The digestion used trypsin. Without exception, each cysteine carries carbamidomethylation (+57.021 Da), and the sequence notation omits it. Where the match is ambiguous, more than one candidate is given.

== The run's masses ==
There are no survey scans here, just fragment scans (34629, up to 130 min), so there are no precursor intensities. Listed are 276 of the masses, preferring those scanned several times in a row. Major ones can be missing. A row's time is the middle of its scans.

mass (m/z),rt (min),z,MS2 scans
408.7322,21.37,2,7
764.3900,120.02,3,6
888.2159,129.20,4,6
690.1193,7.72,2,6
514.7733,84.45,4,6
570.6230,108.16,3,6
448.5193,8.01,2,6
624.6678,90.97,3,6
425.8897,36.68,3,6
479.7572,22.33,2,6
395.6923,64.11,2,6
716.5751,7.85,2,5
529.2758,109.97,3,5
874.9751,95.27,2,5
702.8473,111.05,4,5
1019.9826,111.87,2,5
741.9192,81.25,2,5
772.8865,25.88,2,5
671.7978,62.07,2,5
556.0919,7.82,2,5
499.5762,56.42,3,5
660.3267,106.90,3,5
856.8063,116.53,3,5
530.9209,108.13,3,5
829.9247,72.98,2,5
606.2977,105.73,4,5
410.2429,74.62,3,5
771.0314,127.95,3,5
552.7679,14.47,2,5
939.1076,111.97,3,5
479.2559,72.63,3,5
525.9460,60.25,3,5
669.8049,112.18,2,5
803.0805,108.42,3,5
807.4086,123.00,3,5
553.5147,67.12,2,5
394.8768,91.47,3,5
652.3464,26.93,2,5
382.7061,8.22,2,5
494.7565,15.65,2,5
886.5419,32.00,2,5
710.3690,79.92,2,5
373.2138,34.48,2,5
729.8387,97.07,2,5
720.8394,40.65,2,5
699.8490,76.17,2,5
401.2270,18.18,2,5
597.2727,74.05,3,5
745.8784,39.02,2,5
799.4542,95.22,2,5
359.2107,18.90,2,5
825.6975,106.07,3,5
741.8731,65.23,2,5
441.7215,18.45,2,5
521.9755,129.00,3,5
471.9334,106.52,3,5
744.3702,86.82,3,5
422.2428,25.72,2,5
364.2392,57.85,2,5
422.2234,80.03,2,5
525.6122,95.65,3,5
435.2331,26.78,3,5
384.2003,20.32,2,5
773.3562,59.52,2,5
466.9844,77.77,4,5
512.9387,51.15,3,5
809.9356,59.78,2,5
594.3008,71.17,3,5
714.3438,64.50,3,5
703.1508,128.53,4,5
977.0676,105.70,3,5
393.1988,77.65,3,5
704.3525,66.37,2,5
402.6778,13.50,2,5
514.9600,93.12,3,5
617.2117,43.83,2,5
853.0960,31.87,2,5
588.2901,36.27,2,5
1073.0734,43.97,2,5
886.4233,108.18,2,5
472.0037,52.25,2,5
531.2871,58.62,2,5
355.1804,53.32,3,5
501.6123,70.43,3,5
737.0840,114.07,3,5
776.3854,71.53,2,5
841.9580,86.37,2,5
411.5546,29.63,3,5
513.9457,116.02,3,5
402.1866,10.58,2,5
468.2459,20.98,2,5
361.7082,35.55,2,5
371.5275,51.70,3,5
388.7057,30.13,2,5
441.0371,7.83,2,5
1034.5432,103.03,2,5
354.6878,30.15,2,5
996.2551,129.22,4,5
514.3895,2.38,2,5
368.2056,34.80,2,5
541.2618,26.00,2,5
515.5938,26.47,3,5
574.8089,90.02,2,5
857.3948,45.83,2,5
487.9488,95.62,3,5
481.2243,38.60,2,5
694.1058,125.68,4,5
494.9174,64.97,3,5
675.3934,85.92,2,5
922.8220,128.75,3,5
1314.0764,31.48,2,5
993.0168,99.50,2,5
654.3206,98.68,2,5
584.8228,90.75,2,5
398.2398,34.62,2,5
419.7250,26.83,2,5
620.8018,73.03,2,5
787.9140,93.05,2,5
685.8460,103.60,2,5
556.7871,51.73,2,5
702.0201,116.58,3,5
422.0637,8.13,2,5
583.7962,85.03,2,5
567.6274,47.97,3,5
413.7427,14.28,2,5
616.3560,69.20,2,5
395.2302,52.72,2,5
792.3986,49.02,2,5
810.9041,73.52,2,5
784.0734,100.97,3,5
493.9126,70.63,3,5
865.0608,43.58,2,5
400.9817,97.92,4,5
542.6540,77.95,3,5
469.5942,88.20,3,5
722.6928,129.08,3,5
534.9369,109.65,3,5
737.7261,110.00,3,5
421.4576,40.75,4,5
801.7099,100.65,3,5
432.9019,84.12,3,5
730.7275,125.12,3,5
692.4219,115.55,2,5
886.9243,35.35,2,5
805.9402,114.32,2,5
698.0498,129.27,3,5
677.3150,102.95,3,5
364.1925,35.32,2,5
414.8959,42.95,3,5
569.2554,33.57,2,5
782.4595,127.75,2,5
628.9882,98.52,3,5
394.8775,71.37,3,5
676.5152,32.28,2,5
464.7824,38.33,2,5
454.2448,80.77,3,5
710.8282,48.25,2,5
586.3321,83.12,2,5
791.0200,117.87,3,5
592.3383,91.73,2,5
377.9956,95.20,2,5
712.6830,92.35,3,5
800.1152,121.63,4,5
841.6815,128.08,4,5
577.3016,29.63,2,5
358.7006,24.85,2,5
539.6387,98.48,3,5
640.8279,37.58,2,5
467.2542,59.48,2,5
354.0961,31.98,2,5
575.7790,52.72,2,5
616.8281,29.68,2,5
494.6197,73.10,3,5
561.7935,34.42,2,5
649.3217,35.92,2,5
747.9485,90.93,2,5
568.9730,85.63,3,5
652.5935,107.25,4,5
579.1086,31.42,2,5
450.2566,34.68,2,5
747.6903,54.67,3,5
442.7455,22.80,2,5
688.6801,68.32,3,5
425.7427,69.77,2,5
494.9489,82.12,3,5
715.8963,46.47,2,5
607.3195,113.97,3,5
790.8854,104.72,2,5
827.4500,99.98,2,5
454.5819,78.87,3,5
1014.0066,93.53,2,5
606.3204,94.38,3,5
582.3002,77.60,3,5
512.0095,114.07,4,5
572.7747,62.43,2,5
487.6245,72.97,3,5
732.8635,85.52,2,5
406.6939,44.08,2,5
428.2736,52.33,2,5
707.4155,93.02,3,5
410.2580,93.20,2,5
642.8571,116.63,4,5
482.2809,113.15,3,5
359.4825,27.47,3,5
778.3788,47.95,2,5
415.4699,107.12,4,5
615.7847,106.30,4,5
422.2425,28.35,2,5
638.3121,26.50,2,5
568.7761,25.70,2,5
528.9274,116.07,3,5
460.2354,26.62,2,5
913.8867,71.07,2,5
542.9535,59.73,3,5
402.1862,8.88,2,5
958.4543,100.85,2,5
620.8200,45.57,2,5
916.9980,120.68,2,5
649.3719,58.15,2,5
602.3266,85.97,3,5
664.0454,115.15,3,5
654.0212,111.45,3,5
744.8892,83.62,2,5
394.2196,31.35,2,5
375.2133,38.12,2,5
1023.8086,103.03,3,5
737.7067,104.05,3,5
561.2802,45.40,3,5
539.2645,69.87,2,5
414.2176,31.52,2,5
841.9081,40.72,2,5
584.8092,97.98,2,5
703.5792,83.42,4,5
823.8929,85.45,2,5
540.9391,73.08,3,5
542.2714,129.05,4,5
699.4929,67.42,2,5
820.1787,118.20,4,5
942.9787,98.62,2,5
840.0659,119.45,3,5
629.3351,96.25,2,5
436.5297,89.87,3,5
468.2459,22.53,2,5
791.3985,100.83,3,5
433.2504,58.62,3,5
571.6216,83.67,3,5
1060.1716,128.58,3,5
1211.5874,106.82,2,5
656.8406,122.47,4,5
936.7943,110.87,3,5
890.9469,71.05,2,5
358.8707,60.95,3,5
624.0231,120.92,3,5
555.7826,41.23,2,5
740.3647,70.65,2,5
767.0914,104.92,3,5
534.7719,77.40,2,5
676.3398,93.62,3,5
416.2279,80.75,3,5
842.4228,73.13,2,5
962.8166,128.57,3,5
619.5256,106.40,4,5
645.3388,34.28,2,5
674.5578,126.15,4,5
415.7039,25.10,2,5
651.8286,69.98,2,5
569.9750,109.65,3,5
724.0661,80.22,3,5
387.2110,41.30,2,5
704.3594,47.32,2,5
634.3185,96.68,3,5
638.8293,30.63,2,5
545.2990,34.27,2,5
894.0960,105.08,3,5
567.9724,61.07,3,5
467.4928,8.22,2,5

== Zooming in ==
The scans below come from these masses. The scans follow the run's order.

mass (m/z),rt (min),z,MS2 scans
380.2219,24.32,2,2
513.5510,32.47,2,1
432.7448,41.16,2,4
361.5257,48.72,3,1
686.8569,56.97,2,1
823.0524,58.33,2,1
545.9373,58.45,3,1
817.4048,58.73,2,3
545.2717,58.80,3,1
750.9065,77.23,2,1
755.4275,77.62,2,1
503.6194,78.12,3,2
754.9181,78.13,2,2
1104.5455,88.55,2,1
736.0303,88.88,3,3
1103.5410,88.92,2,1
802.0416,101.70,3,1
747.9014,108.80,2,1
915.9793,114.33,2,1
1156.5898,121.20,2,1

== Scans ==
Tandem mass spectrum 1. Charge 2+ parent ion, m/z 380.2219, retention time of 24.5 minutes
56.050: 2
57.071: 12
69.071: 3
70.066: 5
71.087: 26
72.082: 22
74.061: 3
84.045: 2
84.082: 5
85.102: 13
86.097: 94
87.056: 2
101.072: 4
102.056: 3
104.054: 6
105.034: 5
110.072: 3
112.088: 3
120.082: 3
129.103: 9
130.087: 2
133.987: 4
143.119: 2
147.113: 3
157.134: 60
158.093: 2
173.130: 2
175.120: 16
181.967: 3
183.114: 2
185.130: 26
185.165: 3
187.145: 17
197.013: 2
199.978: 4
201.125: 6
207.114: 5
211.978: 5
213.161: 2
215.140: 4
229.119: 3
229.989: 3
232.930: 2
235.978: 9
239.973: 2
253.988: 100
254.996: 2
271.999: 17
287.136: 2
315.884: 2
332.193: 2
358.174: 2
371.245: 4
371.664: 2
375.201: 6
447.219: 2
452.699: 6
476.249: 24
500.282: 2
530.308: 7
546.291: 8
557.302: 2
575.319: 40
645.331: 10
Candidates:
  AIVTAER: very likely
Peak labels: 72.082 (Imm-V), 74.061 (Imm-T), 84.045 (Imm-E-H2O), 86.097 (Imm-L/I), 102.056 (Imm-E), 112.088 (Imm-R-NH3), 157.134 (a2), 158.093 (y1-NH3), 173.130 (int VT-CO), 175.120 (y1), 183.114 (int VT-H2O), 185.130 (b2), 185.165 (int IV-CO), 201.125 (int VT), 213.161 (int IV), 287.136 (y2-NH3), 358.174 (y3-NH3), 375.201 (y3), 476.249 (y4), 557.302 (y5-H2O), 575.319 (y5)

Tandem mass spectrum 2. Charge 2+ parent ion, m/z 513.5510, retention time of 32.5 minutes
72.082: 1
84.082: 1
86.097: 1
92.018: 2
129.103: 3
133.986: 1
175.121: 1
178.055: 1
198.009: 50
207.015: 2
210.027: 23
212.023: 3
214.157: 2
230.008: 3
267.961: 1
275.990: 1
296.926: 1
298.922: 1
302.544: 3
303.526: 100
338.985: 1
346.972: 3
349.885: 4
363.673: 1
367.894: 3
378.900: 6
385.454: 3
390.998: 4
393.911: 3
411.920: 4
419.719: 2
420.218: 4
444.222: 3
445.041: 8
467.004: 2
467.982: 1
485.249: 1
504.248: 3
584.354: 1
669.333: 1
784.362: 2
Candidates: unidentified

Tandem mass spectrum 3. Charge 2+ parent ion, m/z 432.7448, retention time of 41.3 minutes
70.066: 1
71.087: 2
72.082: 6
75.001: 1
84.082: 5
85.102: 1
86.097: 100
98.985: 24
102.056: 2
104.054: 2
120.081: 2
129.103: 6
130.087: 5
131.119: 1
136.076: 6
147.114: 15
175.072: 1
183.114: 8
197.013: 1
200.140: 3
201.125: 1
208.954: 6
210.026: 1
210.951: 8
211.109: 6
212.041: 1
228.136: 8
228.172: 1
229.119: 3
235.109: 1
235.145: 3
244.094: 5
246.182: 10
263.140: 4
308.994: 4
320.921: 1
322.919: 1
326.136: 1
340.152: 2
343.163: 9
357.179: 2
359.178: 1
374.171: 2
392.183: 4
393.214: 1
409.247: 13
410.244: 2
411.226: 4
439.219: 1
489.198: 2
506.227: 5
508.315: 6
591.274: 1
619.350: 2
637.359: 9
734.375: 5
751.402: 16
Candidates:
  LNEVYVK: near certain
Peak labels: 72.082 (Imm-V), 84.082 (Imm-K-NH3), 86.097 (Imm-L/I), 102.056 (Imm-E), 129.103 (y1-H2O), 130.087 (y1-NH3), 136.076 (Imm-Y), 147.114 (y1), 200.140 (a2), 201.125 (int EV-CO), 211.109 (b2-NH3), 228.136 (b2), 228.172 (y2-H2O), 229.119 (int EV), 235.145 (int VY-CO), 244.094 (int NE), 246.182 (y2), 263.140 (int VY), 340.152 (b3-NH3), 343.163 (int NEV), 357.179 (b3), 374.171 (int EVY-H2O), 392.183 (int EVY), 409.247 (y3), 439.219 (b4-NH3), 506.227 (int NEVY), 508.315 (y4), 619.350 (y5-H2O), 637.359 (y5), 734.375 (y6-NH3), 751.402 (y6)

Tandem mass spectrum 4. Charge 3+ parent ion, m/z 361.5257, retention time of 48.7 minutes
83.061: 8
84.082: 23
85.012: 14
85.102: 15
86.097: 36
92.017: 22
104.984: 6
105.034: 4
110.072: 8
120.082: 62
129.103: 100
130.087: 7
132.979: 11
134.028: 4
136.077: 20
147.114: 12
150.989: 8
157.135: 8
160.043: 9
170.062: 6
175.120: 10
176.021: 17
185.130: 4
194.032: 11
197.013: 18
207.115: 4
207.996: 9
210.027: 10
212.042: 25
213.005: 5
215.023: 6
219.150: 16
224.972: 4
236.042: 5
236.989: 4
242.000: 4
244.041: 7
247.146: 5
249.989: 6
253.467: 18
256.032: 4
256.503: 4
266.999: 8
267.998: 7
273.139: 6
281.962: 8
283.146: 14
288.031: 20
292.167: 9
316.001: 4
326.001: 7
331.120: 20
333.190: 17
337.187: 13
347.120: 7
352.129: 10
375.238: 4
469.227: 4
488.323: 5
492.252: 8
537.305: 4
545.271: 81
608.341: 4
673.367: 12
Candidates:
  VFYKPDASR: near certain
Peak labels: 84.082 (Imm-K-NH3), 120.082 (Imm-F), 136.077 (Imm-Y), 175.120 (y1), 219.150 (a2), 247.146 (b2), 273.139 (y5++), 333.190 (y3), 337.187 (y6++), 492.252 (y8++), 545.271 (y5), 673.367 (y6)

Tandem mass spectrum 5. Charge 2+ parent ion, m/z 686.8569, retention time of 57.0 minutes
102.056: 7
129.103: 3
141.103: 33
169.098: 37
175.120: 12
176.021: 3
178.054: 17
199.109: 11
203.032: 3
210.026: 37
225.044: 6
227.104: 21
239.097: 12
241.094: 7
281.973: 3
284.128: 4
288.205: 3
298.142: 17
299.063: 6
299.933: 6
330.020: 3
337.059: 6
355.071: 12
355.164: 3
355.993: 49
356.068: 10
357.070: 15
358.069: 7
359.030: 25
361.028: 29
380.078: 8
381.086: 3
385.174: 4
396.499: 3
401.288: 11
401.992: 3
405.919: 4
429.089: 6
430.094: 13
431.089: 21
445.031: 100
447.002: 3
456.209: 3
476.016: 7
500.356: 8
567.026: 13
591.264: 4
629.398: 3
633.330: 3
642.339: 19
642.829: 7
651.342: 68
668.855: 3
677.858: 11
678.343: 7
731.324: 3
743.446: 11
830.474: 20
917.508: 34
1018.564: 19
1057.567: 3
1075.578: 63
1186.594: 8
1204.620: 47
Candidates:
  APEGTSSNEVLLR: near certain
Peak labels: 102.056 (Imm-E), 141.103 (a2), 169.098 (b2), 175.120 (y1), 199.109 (int PE-CO), 227.104 (int PE), 288.205 (y2), 298.142 (b3), 355.164 (b4), 385.174 (int PEGT), 401.288 (y3), 456.209 (b5), 500.356 (y4), 629.398 (y5), 642.339 (y12-H2O++), 642.829 (y12-NH3++), 651.342 (y12++), 677.858 (precursor-H2O++), 678.343 (precursor-NH3++), 743.446 (y6), 830.474 (y7), 917.508 (y8), 1018.564 (y9), 1057.567 (y10-H2O), 1075.578 (y10), 1186.594 (y11-H2O), 1204.620 (y11)

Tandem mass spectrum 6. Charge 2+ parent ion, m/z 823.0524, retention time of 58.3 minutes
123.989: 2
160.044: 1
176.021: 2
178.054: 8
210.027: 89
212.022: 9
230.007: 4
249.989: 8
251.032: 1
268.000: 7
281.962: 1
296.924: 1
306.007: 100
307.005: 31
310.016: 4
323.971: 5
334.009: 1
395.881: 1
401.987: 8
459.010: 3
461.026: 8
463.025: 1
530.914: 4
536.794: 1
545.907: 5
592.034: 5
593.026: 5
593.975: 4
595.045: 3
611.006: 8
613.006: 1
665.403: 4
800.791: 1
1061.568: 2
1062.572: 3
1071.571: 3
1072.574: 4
Candidates: no reliable match

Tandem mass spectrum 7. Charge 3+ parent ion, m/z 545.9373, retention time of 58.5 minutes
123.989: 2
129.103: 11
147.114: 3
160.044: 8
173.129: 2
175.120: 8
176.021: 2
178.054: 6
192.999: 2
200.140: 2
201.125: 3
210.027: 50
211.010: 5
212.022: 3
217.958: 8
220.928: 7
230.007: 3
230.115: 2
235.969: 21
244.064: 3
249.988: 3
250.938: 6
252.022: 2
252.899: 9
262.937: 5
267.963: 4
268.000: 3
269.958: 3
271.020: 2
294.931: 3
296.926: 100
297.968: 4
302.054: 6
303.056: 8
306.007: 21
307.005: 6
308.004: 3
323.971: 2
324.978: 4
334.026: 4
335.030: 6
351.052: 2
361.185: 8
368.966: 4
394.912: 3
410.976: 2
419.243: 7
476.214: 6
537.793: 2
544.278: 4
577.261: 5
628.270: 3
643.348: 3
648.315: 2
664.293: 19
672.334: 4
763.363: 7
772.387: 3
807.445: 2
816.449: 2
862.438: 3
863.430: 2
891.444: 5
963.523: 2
Candidates:
  VTTQNVEVVSTDADR picked at isotope +2: very likely
Peak labels: 173.129 (a2), 175.120 (y1), 201.125 (b2), 361.185 (y3), 476.214 (y4), 544.278 (b5), 577.261 (y5), 643.348 (b6), 664.293 (y6), 763.363 (y7), 772.387 (b7), 862.438 (y8)

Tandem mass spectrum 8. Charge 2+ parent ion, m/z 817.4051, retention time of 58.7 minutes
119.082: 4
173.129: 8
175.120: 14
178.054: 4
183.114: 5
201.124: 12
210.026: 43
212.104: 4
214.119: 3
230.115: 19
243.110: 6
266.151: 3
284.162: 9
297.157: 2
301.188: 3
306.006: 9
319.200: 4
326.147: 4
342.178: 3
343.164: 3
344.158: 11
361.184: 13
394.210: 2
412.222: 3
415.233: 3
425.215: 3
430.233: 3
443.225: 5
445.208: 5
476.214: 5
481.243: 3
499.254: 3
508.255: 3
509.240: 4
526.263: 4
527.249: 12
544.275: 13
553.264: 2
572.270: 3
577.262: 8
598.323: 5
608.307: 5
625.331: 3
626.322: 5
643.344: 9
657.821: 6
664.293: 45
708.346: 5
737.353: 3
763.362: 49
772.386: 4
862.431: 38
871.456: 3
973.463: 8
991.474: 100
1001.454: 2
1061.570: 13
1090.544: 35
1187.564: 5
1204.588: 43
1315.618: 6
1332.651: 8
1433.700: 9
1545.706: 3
Candidates:
  VTTQNVEVVSTDADR: near certain
Peak labels: 173.129 (a2), 175.120 (y1), 183.114 (b2-H2O), 201.124 (b2), 212.104 (int TQ-H2O), 214.119 (int NV), 230.115 (int TQ), 243.110 (int QN), 284.162 (b3-H2O), 342.178 (int QNV), 343.164 (int NVE), 344.158 (y3-NH3), 361.184 (y3), 412.222 (b4-H2O), 430.233 (b4), 443.225 (int TQNV), 445.208 (int TTQN), 476.214 (y4), 526.263 (b5-H2O), 527.249 (b5-NH3), 544.275 (b5), 577.262 (y5), 625.331 (b6-H2O), 626.322 (b6-NH3), 643.344 (b6), 657.821 (y12-H2O++), 664.293 (y6), 708.346 (y13-H2O++), 763.362 (y7), 772.386 (b7), 862.431 (y8), 871.456 (b8), 973.463 (y9-H2O), 991.474 (y9), 1090.544 (y10), 1187.564 (y11-NH3), 1204.588 (y11), 1315.618 (y12-NH3), 1332.651 (y12), 1433.700 (y13)

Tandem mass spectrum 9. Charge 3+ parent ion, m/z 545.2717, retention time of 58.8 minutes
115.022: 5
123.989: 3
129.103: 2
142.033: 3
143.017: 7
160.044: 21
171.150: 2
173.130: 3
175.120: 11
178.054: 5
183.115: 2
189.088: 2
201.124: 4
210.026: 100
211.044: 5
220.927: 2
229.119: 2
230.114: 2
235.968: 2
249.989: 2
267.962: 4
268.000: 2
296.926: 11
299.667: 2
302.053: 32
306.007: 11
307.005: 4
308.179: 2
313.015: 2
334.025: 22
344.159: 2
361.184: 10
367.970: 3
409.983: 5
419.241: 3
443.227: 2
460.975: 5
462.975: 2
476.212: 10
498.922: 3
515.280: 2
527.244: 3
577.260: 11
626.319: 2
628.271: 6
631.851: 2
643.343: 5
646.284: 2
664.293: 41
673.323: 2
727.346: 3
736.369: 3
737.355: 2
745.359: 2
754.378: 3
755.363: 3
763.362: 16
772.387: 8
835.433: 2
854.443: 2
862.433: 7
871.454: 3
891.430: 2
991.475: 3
Same neutral mass as scan 8, at another charge and at about the same time. Recurring here: scan 8's y1, y3, y4, y5, y6, y7, y8 and y9.
Candidates:
  VTTQNVEVVSTDADR: near certain
Peak labels: 173.130 (a2), 175.120 (y1), 183.115 (b2-H2O), 201.124 (b2), 344.159 (y3-NH3), 361.184 (y3), 443.227 (int TQNV), 476.212 (y4), 527.244 (b5-NH3), 577.260 (y5), 626.319 (b6-NH3), 643.343 (b6), 646.284 (y6-H2O), 664.293 (y6), 754.378 (b7-H2O), 755.363 (b7-NH3), 763.362 (y7), 772.387 (b7), 862.433 (y8), 871.454 (b8), 991.475 (y9)

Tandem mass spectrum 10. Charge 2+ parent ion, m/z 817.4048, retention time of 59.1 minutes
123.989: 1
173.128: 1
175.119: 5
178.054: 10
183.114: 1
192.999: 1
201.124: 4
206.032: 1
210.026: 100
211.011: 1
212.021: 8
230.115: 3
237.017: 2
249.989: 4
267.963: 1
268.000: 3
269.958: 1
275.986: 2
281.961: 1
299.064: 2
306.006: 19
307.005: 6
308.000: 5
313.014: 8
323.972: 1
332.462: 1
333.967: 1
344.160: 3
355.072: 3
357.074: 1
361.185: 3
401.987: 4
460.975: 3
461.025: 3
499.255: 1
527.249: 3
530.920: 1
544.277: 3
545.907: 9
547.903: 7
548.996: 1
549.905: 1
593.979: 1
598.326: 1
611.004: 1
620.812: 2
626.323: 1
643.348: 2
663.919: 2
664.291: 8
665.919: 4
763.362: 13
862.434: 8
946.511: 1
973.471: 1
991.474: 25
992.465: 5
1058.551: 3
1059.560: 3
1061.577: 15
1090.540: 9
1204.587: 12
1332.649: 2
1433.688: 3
Same precursor as scan 8 and at about the same time. The peaks in common include scan 8's y6, y7, y8, y9, y10, y11, y12 and y13.
Candidates:
  VTTQNVEVVSTDADR: near certain
Peak labels: 173.128 (a2), 175.119 (y1), 183.114 (b2-H2O), 201.124 (b2), 344.160 (y3-NH3), 361.185 (y3), 527.249 (b5-NH3), 544.277 (b5), 626.323 (b6-NH3), 643.348 (b6), 664.291 (y6), 763.362 (y7), 862.434 (y8), 973.471 (y9-H2O), 991.474 (y9), 1090.540 (y10), 1204.587 (y11), 1332.649 (y12), 1433.688 (y13)

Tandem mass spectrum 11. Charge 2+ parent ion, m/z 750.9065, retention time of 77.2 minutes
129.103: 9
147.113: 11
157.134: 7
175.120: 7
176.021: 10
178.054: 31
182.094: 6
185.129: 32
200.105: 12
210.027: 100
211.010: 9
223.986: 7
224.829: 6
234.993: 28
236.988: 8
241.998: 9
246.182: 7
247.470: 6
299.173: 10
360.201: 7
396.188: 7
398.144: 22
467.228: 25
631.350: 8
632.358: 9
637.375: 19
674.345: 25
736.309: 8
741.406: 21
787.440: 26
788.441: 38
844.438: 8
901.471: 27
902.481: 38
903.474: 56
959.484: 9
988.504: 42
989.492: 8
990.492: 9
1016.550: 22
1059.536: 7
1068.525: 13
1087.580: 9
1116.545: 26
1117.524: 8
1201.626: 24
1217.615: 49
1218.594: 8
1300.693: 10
Candidates:
  ALVTGASGGIGEEIAR: near certain
Peak labels: 157.134 (a2), 175.120 (y1), 185.129 (b2), 674.345 (y6), 787.440 (y7), 844.438 (y8), 901.471 (y9), 988.504 (y10), 1059.536 (y11), 1116.545 (y12), 1217.615 (y13)

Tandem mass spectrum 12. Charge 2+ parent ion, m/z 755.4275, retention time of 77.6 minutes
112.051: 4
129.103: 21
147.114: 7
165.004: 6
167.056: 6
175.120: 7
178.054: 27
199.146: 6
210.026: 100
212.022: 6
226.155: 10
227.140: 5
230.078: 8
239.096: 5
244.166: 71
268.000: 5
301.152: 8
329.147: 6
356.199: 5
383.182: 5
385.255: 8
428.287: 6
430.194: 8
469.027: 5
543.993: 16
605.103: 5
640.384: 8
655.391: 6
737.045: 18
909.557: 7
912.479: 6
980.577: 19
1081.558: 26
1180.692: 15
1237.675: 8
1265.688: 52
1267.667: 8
Candidates:
  GGDVTVALRPDLAPK picked at isotope +1: near certain
Peak labels: 129.103 (y1-H2O), 147.114 (y1), 226.155 (y2-H2O), 227.140 (y2-NH3), 230.078 (b3), 244.166 (y2), 301.152 (a4), 329.147 (b4), 428.287 (y4), 430.194 (b5), 640.384 (y12++), 909.557 (y8), 980.577 (y9), 1081.558 (b11), 1180.692 (y11), 1265.688 (b13)

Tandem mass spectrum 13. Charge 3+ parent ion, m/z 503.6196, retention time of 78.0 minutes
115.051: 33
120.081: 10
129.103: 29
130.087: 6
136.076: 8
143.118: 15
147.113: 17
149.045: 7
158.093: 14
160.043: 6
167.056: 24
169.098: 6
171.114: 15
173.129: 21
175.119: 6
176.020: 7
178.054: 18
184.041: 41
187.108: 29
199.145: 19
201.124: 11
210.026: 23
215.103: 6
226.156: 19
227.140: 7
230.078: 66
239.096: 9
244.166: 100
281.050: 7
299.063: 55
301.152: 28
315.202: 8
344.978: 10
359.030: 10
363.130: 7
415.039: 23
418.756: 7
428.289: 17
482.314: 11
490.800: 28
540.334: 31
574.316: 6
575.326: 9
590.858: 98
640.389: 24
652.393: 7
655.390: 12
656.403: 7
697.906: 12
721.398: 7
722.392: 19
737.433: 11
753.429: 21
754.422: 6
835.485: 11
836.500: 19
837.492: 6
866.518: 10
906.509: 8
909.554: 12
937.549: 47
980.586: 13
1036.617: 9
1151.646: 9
Candidates:
  GGDVTVALRPDLAPK: near certain
Peak labels: 115.051 (b2), 129.103 (y1-H2O), 130.087 (y1-NH3), 147.113 (y1), 226.156 (y2-H2O), 227.140 (y2-NH3), 230.078 (b3), 244.166 (y2), 315.202 (y3), 428.289 (y4), 490.800 (y9++), 540.334 (y10++), 590.858 (y11++), 640.389 (y12++), 697.906 (y13++), 909.554 (y8), 980.586 (y9)

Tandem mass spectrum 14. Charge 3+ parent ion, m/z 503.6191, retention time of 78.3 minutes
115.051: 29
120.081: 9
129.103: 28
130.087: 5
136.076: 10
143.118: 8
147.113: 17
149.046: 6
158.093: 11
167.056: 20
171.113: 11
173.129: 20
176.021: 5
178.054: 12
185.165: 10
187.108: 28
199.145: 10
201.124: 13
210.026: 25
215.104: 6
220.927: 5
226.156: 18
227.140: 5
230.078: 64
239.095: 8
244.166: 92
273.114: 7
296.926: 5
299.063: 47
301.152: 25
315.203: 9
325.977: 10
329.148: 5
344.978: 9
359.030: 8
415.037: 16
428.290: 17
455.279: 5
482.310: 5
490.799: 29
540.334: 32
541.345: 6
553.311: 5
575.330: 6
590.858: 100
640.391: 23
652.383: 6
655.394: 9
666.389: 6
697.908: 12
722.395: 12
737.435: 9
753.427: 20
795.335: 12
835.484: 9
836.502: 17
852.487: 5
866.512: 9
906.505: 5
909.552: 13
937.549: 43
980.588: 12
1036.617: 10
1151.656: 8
The same precursor as scan 13 and at about the same time. The peaks in common include scan 13's y4, y8, y9, y9++, y10++, y11++, y12++ and y13++.
Candidates:
  GGDVTVALRPDLAPK: near certain
Peak labels: 115.051 (b2), 129.103 (y1-H2O), 130.087 (y1-NH3), 143.118 (int VA-CO), 147.113 (y1), 171.113 (int VA), 173.129 (int VT-CO), 187.108 (int DV-CO), 201.124 (int VT), 215.104 (int DV), 226.156 (y2-H2O), 227.140 (y2-NH3), 230.078 (b3), 244.166 (y2), 301.152 (a4), 315.203 (y3), 329.148 (b4), 428.290 (y4), 455.279 (y8++), 490.799 (y9++), 540.334 (y10++), 590.858 (y11++), 640.391 (y12++), 697.908 (y13++), 909.552 (y8), 980.588 (y9)

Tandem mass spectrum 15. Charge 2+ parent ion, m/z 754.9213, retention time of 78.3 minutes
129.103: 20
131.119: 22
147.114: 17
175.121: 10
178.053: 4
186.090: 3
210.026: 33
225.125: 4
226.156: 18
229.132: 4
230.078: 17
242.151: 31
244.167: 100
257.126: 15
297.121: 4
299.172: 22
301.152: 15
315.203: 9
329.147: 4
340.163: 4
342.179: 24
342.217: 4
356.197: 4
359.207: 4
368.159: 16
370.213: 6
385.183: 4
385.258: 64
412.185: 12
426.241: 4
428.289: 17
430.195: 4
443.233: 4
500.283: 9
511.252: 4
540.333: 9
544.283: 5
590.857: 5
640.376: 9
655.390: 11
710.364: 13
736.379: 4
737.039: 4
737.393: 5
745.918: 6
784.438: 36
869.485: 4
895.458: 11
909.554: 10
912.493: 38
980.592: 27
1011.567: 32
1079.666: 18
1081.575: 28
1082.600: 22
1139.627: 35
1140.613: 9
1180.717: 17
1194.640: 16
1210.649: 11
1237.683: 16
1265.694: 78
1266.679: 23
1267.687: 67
Same neutral mass as scan 14, in a different charge state and at about the same time. The peaks in common include scan 14's y1, y2, y3, y4, y8, y9, y10++ and y11++.
Candidates:
  GGDVTVALRPDLAPK: very likely
Peak labels: 129.103 (y1-H2O), 147.114 (y1), 226.156 (y2-H2O), 230.078 (b3), 244.167 (y2), 301.152 (a4), 315.203 (y3), 329.147 (b4), 412.185 (b5-H2O), 426.241 (b9-H2O++), 428.289 (y4), 430.195 (b5), 511.252 (b6-H2O), 540.333 (y10++), 590.857 (y11++), 640.376 (y6), 745.918 (precursor-H2O++), 869.485 (b9), 909.554 (y8), 980.592 (y9), 1079.666 (y10), 1081.575 (b11), 1180.717 (y11), 1194.640 (b12), 1265.694 (b13)
Further peaks fit a co-eluting peptide: LQGAGAVQGNLDPLR/2 at m/z 754.91, with 175.121 (y1), 242.151 (b2), 299.172 (b3), 370.213 (b4), 385.258 (y3), 500.283 (y4), 784.438 (y7), 912.493 (y8), 1011.567 (y9), 1082.600 (y10), 1139.627 (y11), 1267.687 (y13)

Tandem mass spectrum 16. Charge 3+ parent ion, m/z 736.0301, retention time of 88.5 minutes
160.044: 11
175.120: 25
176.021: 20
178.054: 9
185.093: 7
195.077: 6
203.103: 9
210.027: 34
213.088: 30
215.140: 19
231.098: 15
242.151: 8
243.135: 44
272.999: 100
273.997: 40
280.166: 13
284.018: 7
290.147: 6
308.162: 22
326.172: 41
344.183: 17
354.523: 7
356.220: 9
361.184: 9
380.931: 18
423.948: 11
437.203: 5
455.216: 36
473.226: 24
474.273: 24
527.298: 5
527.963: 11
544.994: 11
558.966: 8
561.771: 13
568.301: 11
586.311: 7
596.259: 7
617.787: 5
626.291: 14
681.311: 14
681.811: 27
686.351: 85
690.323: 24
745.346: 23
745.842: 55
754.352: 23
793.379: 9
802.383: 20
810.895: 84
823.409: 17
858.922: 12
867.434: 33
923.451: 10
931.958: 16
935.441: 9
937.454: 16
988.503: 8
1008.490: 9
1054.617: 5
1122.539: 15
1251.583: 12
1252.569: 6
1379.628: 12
Candidates:
  ETLEILQQENANHPDLADR: near certain
Peak labels: 175.120 (y1), 203.103 (a2), 213.088 (b2-H2O), 215.140 (int TL), 231.098 (b2), 242.151 (int LQ), 243.135 (int LE), 290.147 (y2), 326.172 (b3-H2O), 344.183 (b3), 356.220 (int LEI), 361.184 (y3), 455.216 (b4-H2O), 473.226 (b4), 474.273 (y4), 561.771 (y10++), 568.301 (b5-H2O), 586.311 (b5), 626.291 (y11++), 681.311 (y12-H2O++), 681.811 (y12-NH3++), 686.351 (y6), 690.323 (y12++), 745.346 (y13-H2O++), 745.842 (y13-NH3++), 754.352 (y13++), 802.383 (y14-NH3++), 810.895 (y14++), 823.409 (y7), 858.922 (y15-NH3++), 867.434 (y15++), 923.451 (b16++), 931.958 (y16++), 937.454 (y8), 988.503 (y17++), 1008.490 (y9), 1122.539 (y10), 1251.583 (y11), 1379.628 (y12)

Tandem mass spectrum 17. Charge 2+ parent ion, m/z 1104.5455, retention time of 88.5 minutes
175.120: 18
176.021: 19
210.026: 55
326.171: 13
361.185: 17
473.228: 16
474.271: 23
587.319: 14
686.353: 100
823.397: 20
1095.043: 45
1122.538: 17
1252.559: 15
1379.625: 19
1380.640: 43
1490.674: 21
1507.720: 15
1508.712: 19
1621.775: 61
Candidates:
  ETLEILQQENANHPDLADR picked at isotope +2: very likely
Peak labels: 175.120 (y1), 326.171 (b3-H2O), 361.185 (y3), 473.228 (b4), 474.271 (y4), 686.353 (y6), 1095.043 (precursor-NH3++), 1122.538 (y10), 1379.625 (y12), 1380.640 (y12 iso1), 1490.674 (y13-NH3), 1507.720 (y13), 1508.712 (y13 iso1)

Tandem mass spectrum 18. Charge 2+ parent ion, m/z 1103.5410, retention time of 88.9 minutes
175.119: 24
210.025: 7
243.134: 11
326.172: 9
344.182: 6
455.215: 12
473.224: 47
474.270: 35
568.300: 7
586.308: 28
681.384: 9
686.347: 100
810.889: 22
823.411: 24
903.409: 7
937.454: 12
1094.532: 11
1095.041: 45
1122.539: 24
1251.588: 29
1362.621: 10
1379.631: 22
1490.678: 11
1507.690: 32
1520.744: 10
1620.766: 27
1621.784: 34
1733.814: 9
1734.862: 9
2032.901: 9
Same neutral mass as scan 16, at another charge and at about the same time. The peaks in common include scan 16's y4, y6, y7, y8, y10, y11, y12 and y14++.
Candidates:
  ETLEILQQENANHPDLADR: near certain
Peak labels: 175.119 (y1), 243.134 (int LE), 326.172 (b3-H2O), 344.182 (b3), 455.215 (b4-H2O), 473.224 (b4), 474.270 (y4), 568.300 (b5-H2O), 586.308 (b5), 681.384 (b6-H2O), 686.347 (y6), 810.889 (y14++), 823.411 (y7), 937.454 (y8), 1094.532 (precursor-H2O++), 1095.041 (precursor-NH3++), 1122.539 (y10), 1251.588 (y11), 1362.621 (y12-NH3), 1379.631 (y12), 1490.678 (y13-NH3), 1507.690 (y13), 1520.744 (b13), 1620.766 (y14)

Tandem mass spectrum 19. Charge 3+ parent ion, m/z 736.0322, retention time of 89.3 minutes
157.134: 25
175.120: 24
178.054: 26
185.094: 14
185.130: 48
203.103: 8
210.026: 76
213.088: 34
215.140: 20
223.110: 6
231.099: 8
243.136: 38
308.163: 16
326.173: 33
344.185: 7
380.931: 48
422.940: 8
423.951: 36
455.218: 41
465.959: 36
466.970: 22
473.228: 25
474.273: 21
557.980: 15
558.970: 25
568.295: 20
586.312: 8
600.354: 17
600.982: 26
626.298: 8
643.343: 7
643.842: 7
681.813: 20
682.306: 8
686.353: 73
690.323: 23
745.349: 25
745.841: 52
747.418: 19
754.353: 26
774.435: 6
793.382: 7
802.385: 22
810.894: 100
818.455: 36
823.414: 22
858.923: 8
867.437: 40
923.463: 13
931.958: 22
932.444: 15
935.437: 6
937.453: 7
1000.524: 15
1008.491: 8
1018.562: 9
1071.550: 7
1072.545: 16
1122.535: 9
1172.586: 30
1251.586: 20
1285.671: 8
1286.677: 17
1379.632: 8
Same precursor as scan 16. Recurring here: scan 16's y11, y11++, y12, y12++, y13++, y14++, y15++ and y16++.
Candidates:
  ETLEILQQENANHPDLADR: near certain
Peak labels: 157.134 (int LA-CO), 175.120 (y1), 185.130 (int LA), 203.103 (a2), 213.088 (b2-H2O), 215.140 (int TL), 231.099 (b2), 243.136 (int LE), 326.173 (b3-H2O), 344.185 (b3), 455.218 (b4-H2O), 473.228 (b4), 474.273 (y4), 568.295 (b5-H2O), 586.312 (b5), 626.298 (y11++), 681.813 (y12-NH3++), 686.353 (y6), 690.323 (y12++), 745.349 (y13-H2O++), 745.841 (y13-NH3++), 754.353 (y13++), 802.385 (y14-NH3++), 810.894 (y14++), 823.414 (y7), 858.923 (y15-NH3++), 867.437 (y15++), 923.463 (b16++), 931.958 (y16++), 937.453 (y8), 1008.491 (y9), 1122.535 (y10), 1251.586 (y11), 1379.632 (y12)

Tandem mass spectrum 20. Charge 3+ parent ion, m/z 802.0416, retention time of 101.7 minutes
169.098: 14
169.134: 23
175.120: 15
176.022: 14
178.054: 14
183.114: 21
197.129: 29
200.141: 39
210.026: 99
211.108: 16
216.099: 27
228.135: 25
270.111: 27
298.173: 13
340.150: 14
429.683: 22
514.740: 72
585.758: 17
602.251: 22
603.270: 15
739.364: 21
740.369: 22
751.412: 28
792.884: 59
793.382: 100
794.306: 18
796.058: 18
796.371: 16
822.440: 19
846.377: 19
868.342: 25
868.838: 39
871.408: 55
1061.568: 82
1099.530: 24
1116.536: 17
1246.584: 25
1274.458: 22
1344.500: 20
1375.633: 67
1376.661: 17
Candidates: no reliable match

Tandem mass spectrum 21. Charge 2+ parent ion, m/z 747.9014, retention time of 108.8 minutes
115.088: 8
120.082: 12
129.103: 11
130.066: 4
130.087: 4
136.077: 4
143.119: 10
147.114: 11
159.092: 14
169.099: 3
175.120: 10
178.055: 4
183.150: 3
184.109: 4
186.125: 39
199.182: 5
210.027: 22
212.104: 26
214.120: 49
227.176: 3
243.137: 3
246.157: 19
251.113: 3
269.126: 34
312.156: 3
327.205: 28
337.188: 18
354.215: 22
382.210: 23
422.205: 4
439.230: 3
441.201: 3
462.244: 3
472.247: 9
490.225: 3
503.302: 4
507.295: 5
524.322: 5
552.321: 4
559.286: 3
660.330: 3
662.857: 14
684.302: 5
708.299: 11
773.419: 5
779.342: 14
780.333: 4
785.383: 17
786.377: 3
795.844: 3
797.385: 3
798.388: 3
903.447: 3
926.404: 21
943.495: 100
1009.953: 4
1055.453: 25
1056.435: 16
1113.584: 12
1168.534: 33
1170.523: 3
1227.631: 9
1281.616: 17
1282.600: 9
Candidates:
  GLPNGLPVDEWGIK: near certain
Peak labels: 129.103 (y1-H2O), 130.087 (y1-NH3), 143.119 (a2), 147.114 (y1), 159.092 (Imm-W), 269.126 (int PNG), 312.156 (int PVD), 354.215 (a4), 382.210 (b4), 422.205 (b5-NH3), 439.230 (b5), 441.201 (int PVDE), 472.247 (y8++), 503.302 (y4), 524.322 (a6), 552.321 (b6), 662.857 (y12++), 684.302 (int PVDEWG), 943.495 (y8), 1113.584 (y10), 1227.631 (y11)
Further peaks fit a co-eluting peptide: NVIIEFASMEDAR/2 at m/z 747.87, with 175.120 (y1), 214.120 (b2), 246.157 (y2), 327.205 (b3), 490.225 (y4), 708.299 (y6), 779.342 (y7), 926.404 (y8), 1055.453 (y9), 1168.534 (y10), 1281.616 (y11)

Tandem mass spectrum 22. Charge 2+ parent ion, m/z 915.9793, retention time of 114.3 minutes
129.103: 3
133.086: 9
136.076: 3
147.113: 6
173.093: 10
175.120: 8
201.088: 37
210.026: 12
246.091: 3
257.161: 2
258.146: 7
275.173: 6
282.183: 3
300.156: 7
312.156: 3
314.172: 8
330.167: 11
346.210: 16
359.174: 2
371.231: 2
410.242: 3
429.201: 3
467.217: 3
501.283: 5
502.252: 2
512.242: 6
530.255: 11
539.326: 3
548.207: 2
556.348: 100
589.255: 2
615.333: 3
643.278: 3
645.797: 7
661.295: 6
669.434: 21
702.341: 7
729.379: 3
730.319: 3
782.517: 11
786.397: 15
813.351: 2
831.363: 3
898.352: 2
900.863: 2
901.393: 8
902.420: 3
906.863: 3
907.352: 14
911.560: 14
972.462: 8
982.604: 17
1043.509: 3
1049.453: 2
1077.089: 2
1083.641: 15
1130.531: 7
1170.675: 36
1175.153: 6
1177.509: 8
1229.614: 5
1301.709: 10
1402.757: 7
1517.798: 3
Candidates:
  AELDTMSTAELLPLAQK: near certain
Peak labels: 129.103 (y1-H2O), 147.113 (y1), 173.093 (a2), 201.088 (b2), 257.161 (y2-H2O), 258.146 (y2-NH3), 275.173 (y2), 282.183 (int PLA), 312.156 (int LDT-H2O), 314.172 (b3), 330.167 (int LDT), 346.210 (y3), 410.242 (int PLAQ), 429.201 (b4), 502.252 (a5), 512.242 (b5-H2O), 530.255 (b5), 539.326 (y5-NH3), 556.348 (y5), 643.278 (b6-H2O), 661.295 (b6), 669.434 (y6), 730.319 (b7-H2O), 782.517 (y7), 831.363 (b8-H2O), 911.560 (y8), 982.604 (y9), 1049.453 (b10), 1083.641 (y10), 1170.675 (y11), 1301.709 (y12), 1402.757 (y13), 1517.798 (y14)

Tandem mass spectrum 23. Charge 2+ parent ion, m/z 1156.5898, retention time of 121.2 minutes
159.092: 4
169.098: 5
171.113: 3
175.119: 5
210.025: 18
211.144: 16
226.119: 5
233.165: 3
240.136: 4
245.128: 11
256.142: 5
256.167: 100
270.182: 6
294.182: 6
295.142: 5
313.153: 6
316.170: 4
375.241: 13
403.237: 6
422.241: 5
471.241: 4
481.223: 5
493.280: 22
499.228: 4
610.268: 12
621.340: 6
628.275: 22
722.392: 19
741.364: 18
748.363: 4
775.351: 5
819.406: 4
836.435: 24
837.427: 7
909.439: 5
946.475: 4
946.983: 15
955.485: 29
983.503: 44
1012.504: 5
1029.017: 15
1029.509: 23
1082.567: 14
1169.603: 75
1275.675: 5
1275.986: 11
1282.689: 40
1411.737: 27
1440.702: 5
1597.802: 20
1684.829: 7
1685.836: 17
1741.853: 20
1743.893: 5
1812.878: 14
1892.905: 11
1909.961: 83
Candidates:
  AAIYPAGSWEIGLFNTQAQFK: very likely
Peak labels: 159.092 (Imm-W), 226.119 (int PAG), 256.167 (b3), 294.182 (y2), 313.153 (int PAGS), 422.241 (y3), 493.280 (y4), 621.340 (y5), 628.275 (int PAGSWE), 722.392 (y6), 819.406 (y7-NH3), 836.435 (y7), 983.503 (y8), 1029.017 (y18++)

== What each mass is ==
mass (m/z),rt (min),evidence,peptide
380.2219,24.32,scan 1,AIVTAER
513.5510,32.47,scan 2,unlabelled
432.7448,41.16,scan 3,LNEVYVK
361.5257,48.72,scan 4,VFYKPDASR
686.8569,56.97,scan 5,APEGTSSNEVLLR
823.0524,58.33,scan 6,unlabelled
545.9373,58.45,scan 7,VTTQNVEVVSTDADR picked at isotope +2
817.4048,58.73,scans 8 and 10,VTTQNVEVVSTDADR
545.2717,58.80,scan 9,VTTQNVEVVSTDADR
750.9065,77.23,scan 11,ALVTGASGGIGEEIAR
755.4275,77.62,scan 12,GGDVTVALRPDLAPK picked at isotope +1
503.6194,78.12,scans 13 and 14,GGDVTVALRPDLAPK
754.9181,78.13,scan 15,GGDVTVALRPDLAPK
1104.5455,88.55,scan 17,ETLEILQQENANHPDLADR picked at isotope +2
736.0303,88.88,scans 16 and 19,ETLEILQQENANHPDLADR
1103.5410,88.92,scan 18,ETLEILQQENANHPDLADR
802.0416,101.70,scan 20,unlabelled
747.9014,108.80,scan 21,GLPNGLPVDEWGIK
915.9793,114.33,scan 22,AELDTMSTAELLPLAQK
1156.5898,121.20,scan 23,AAIYPAGSWEIGLFNTQAQFK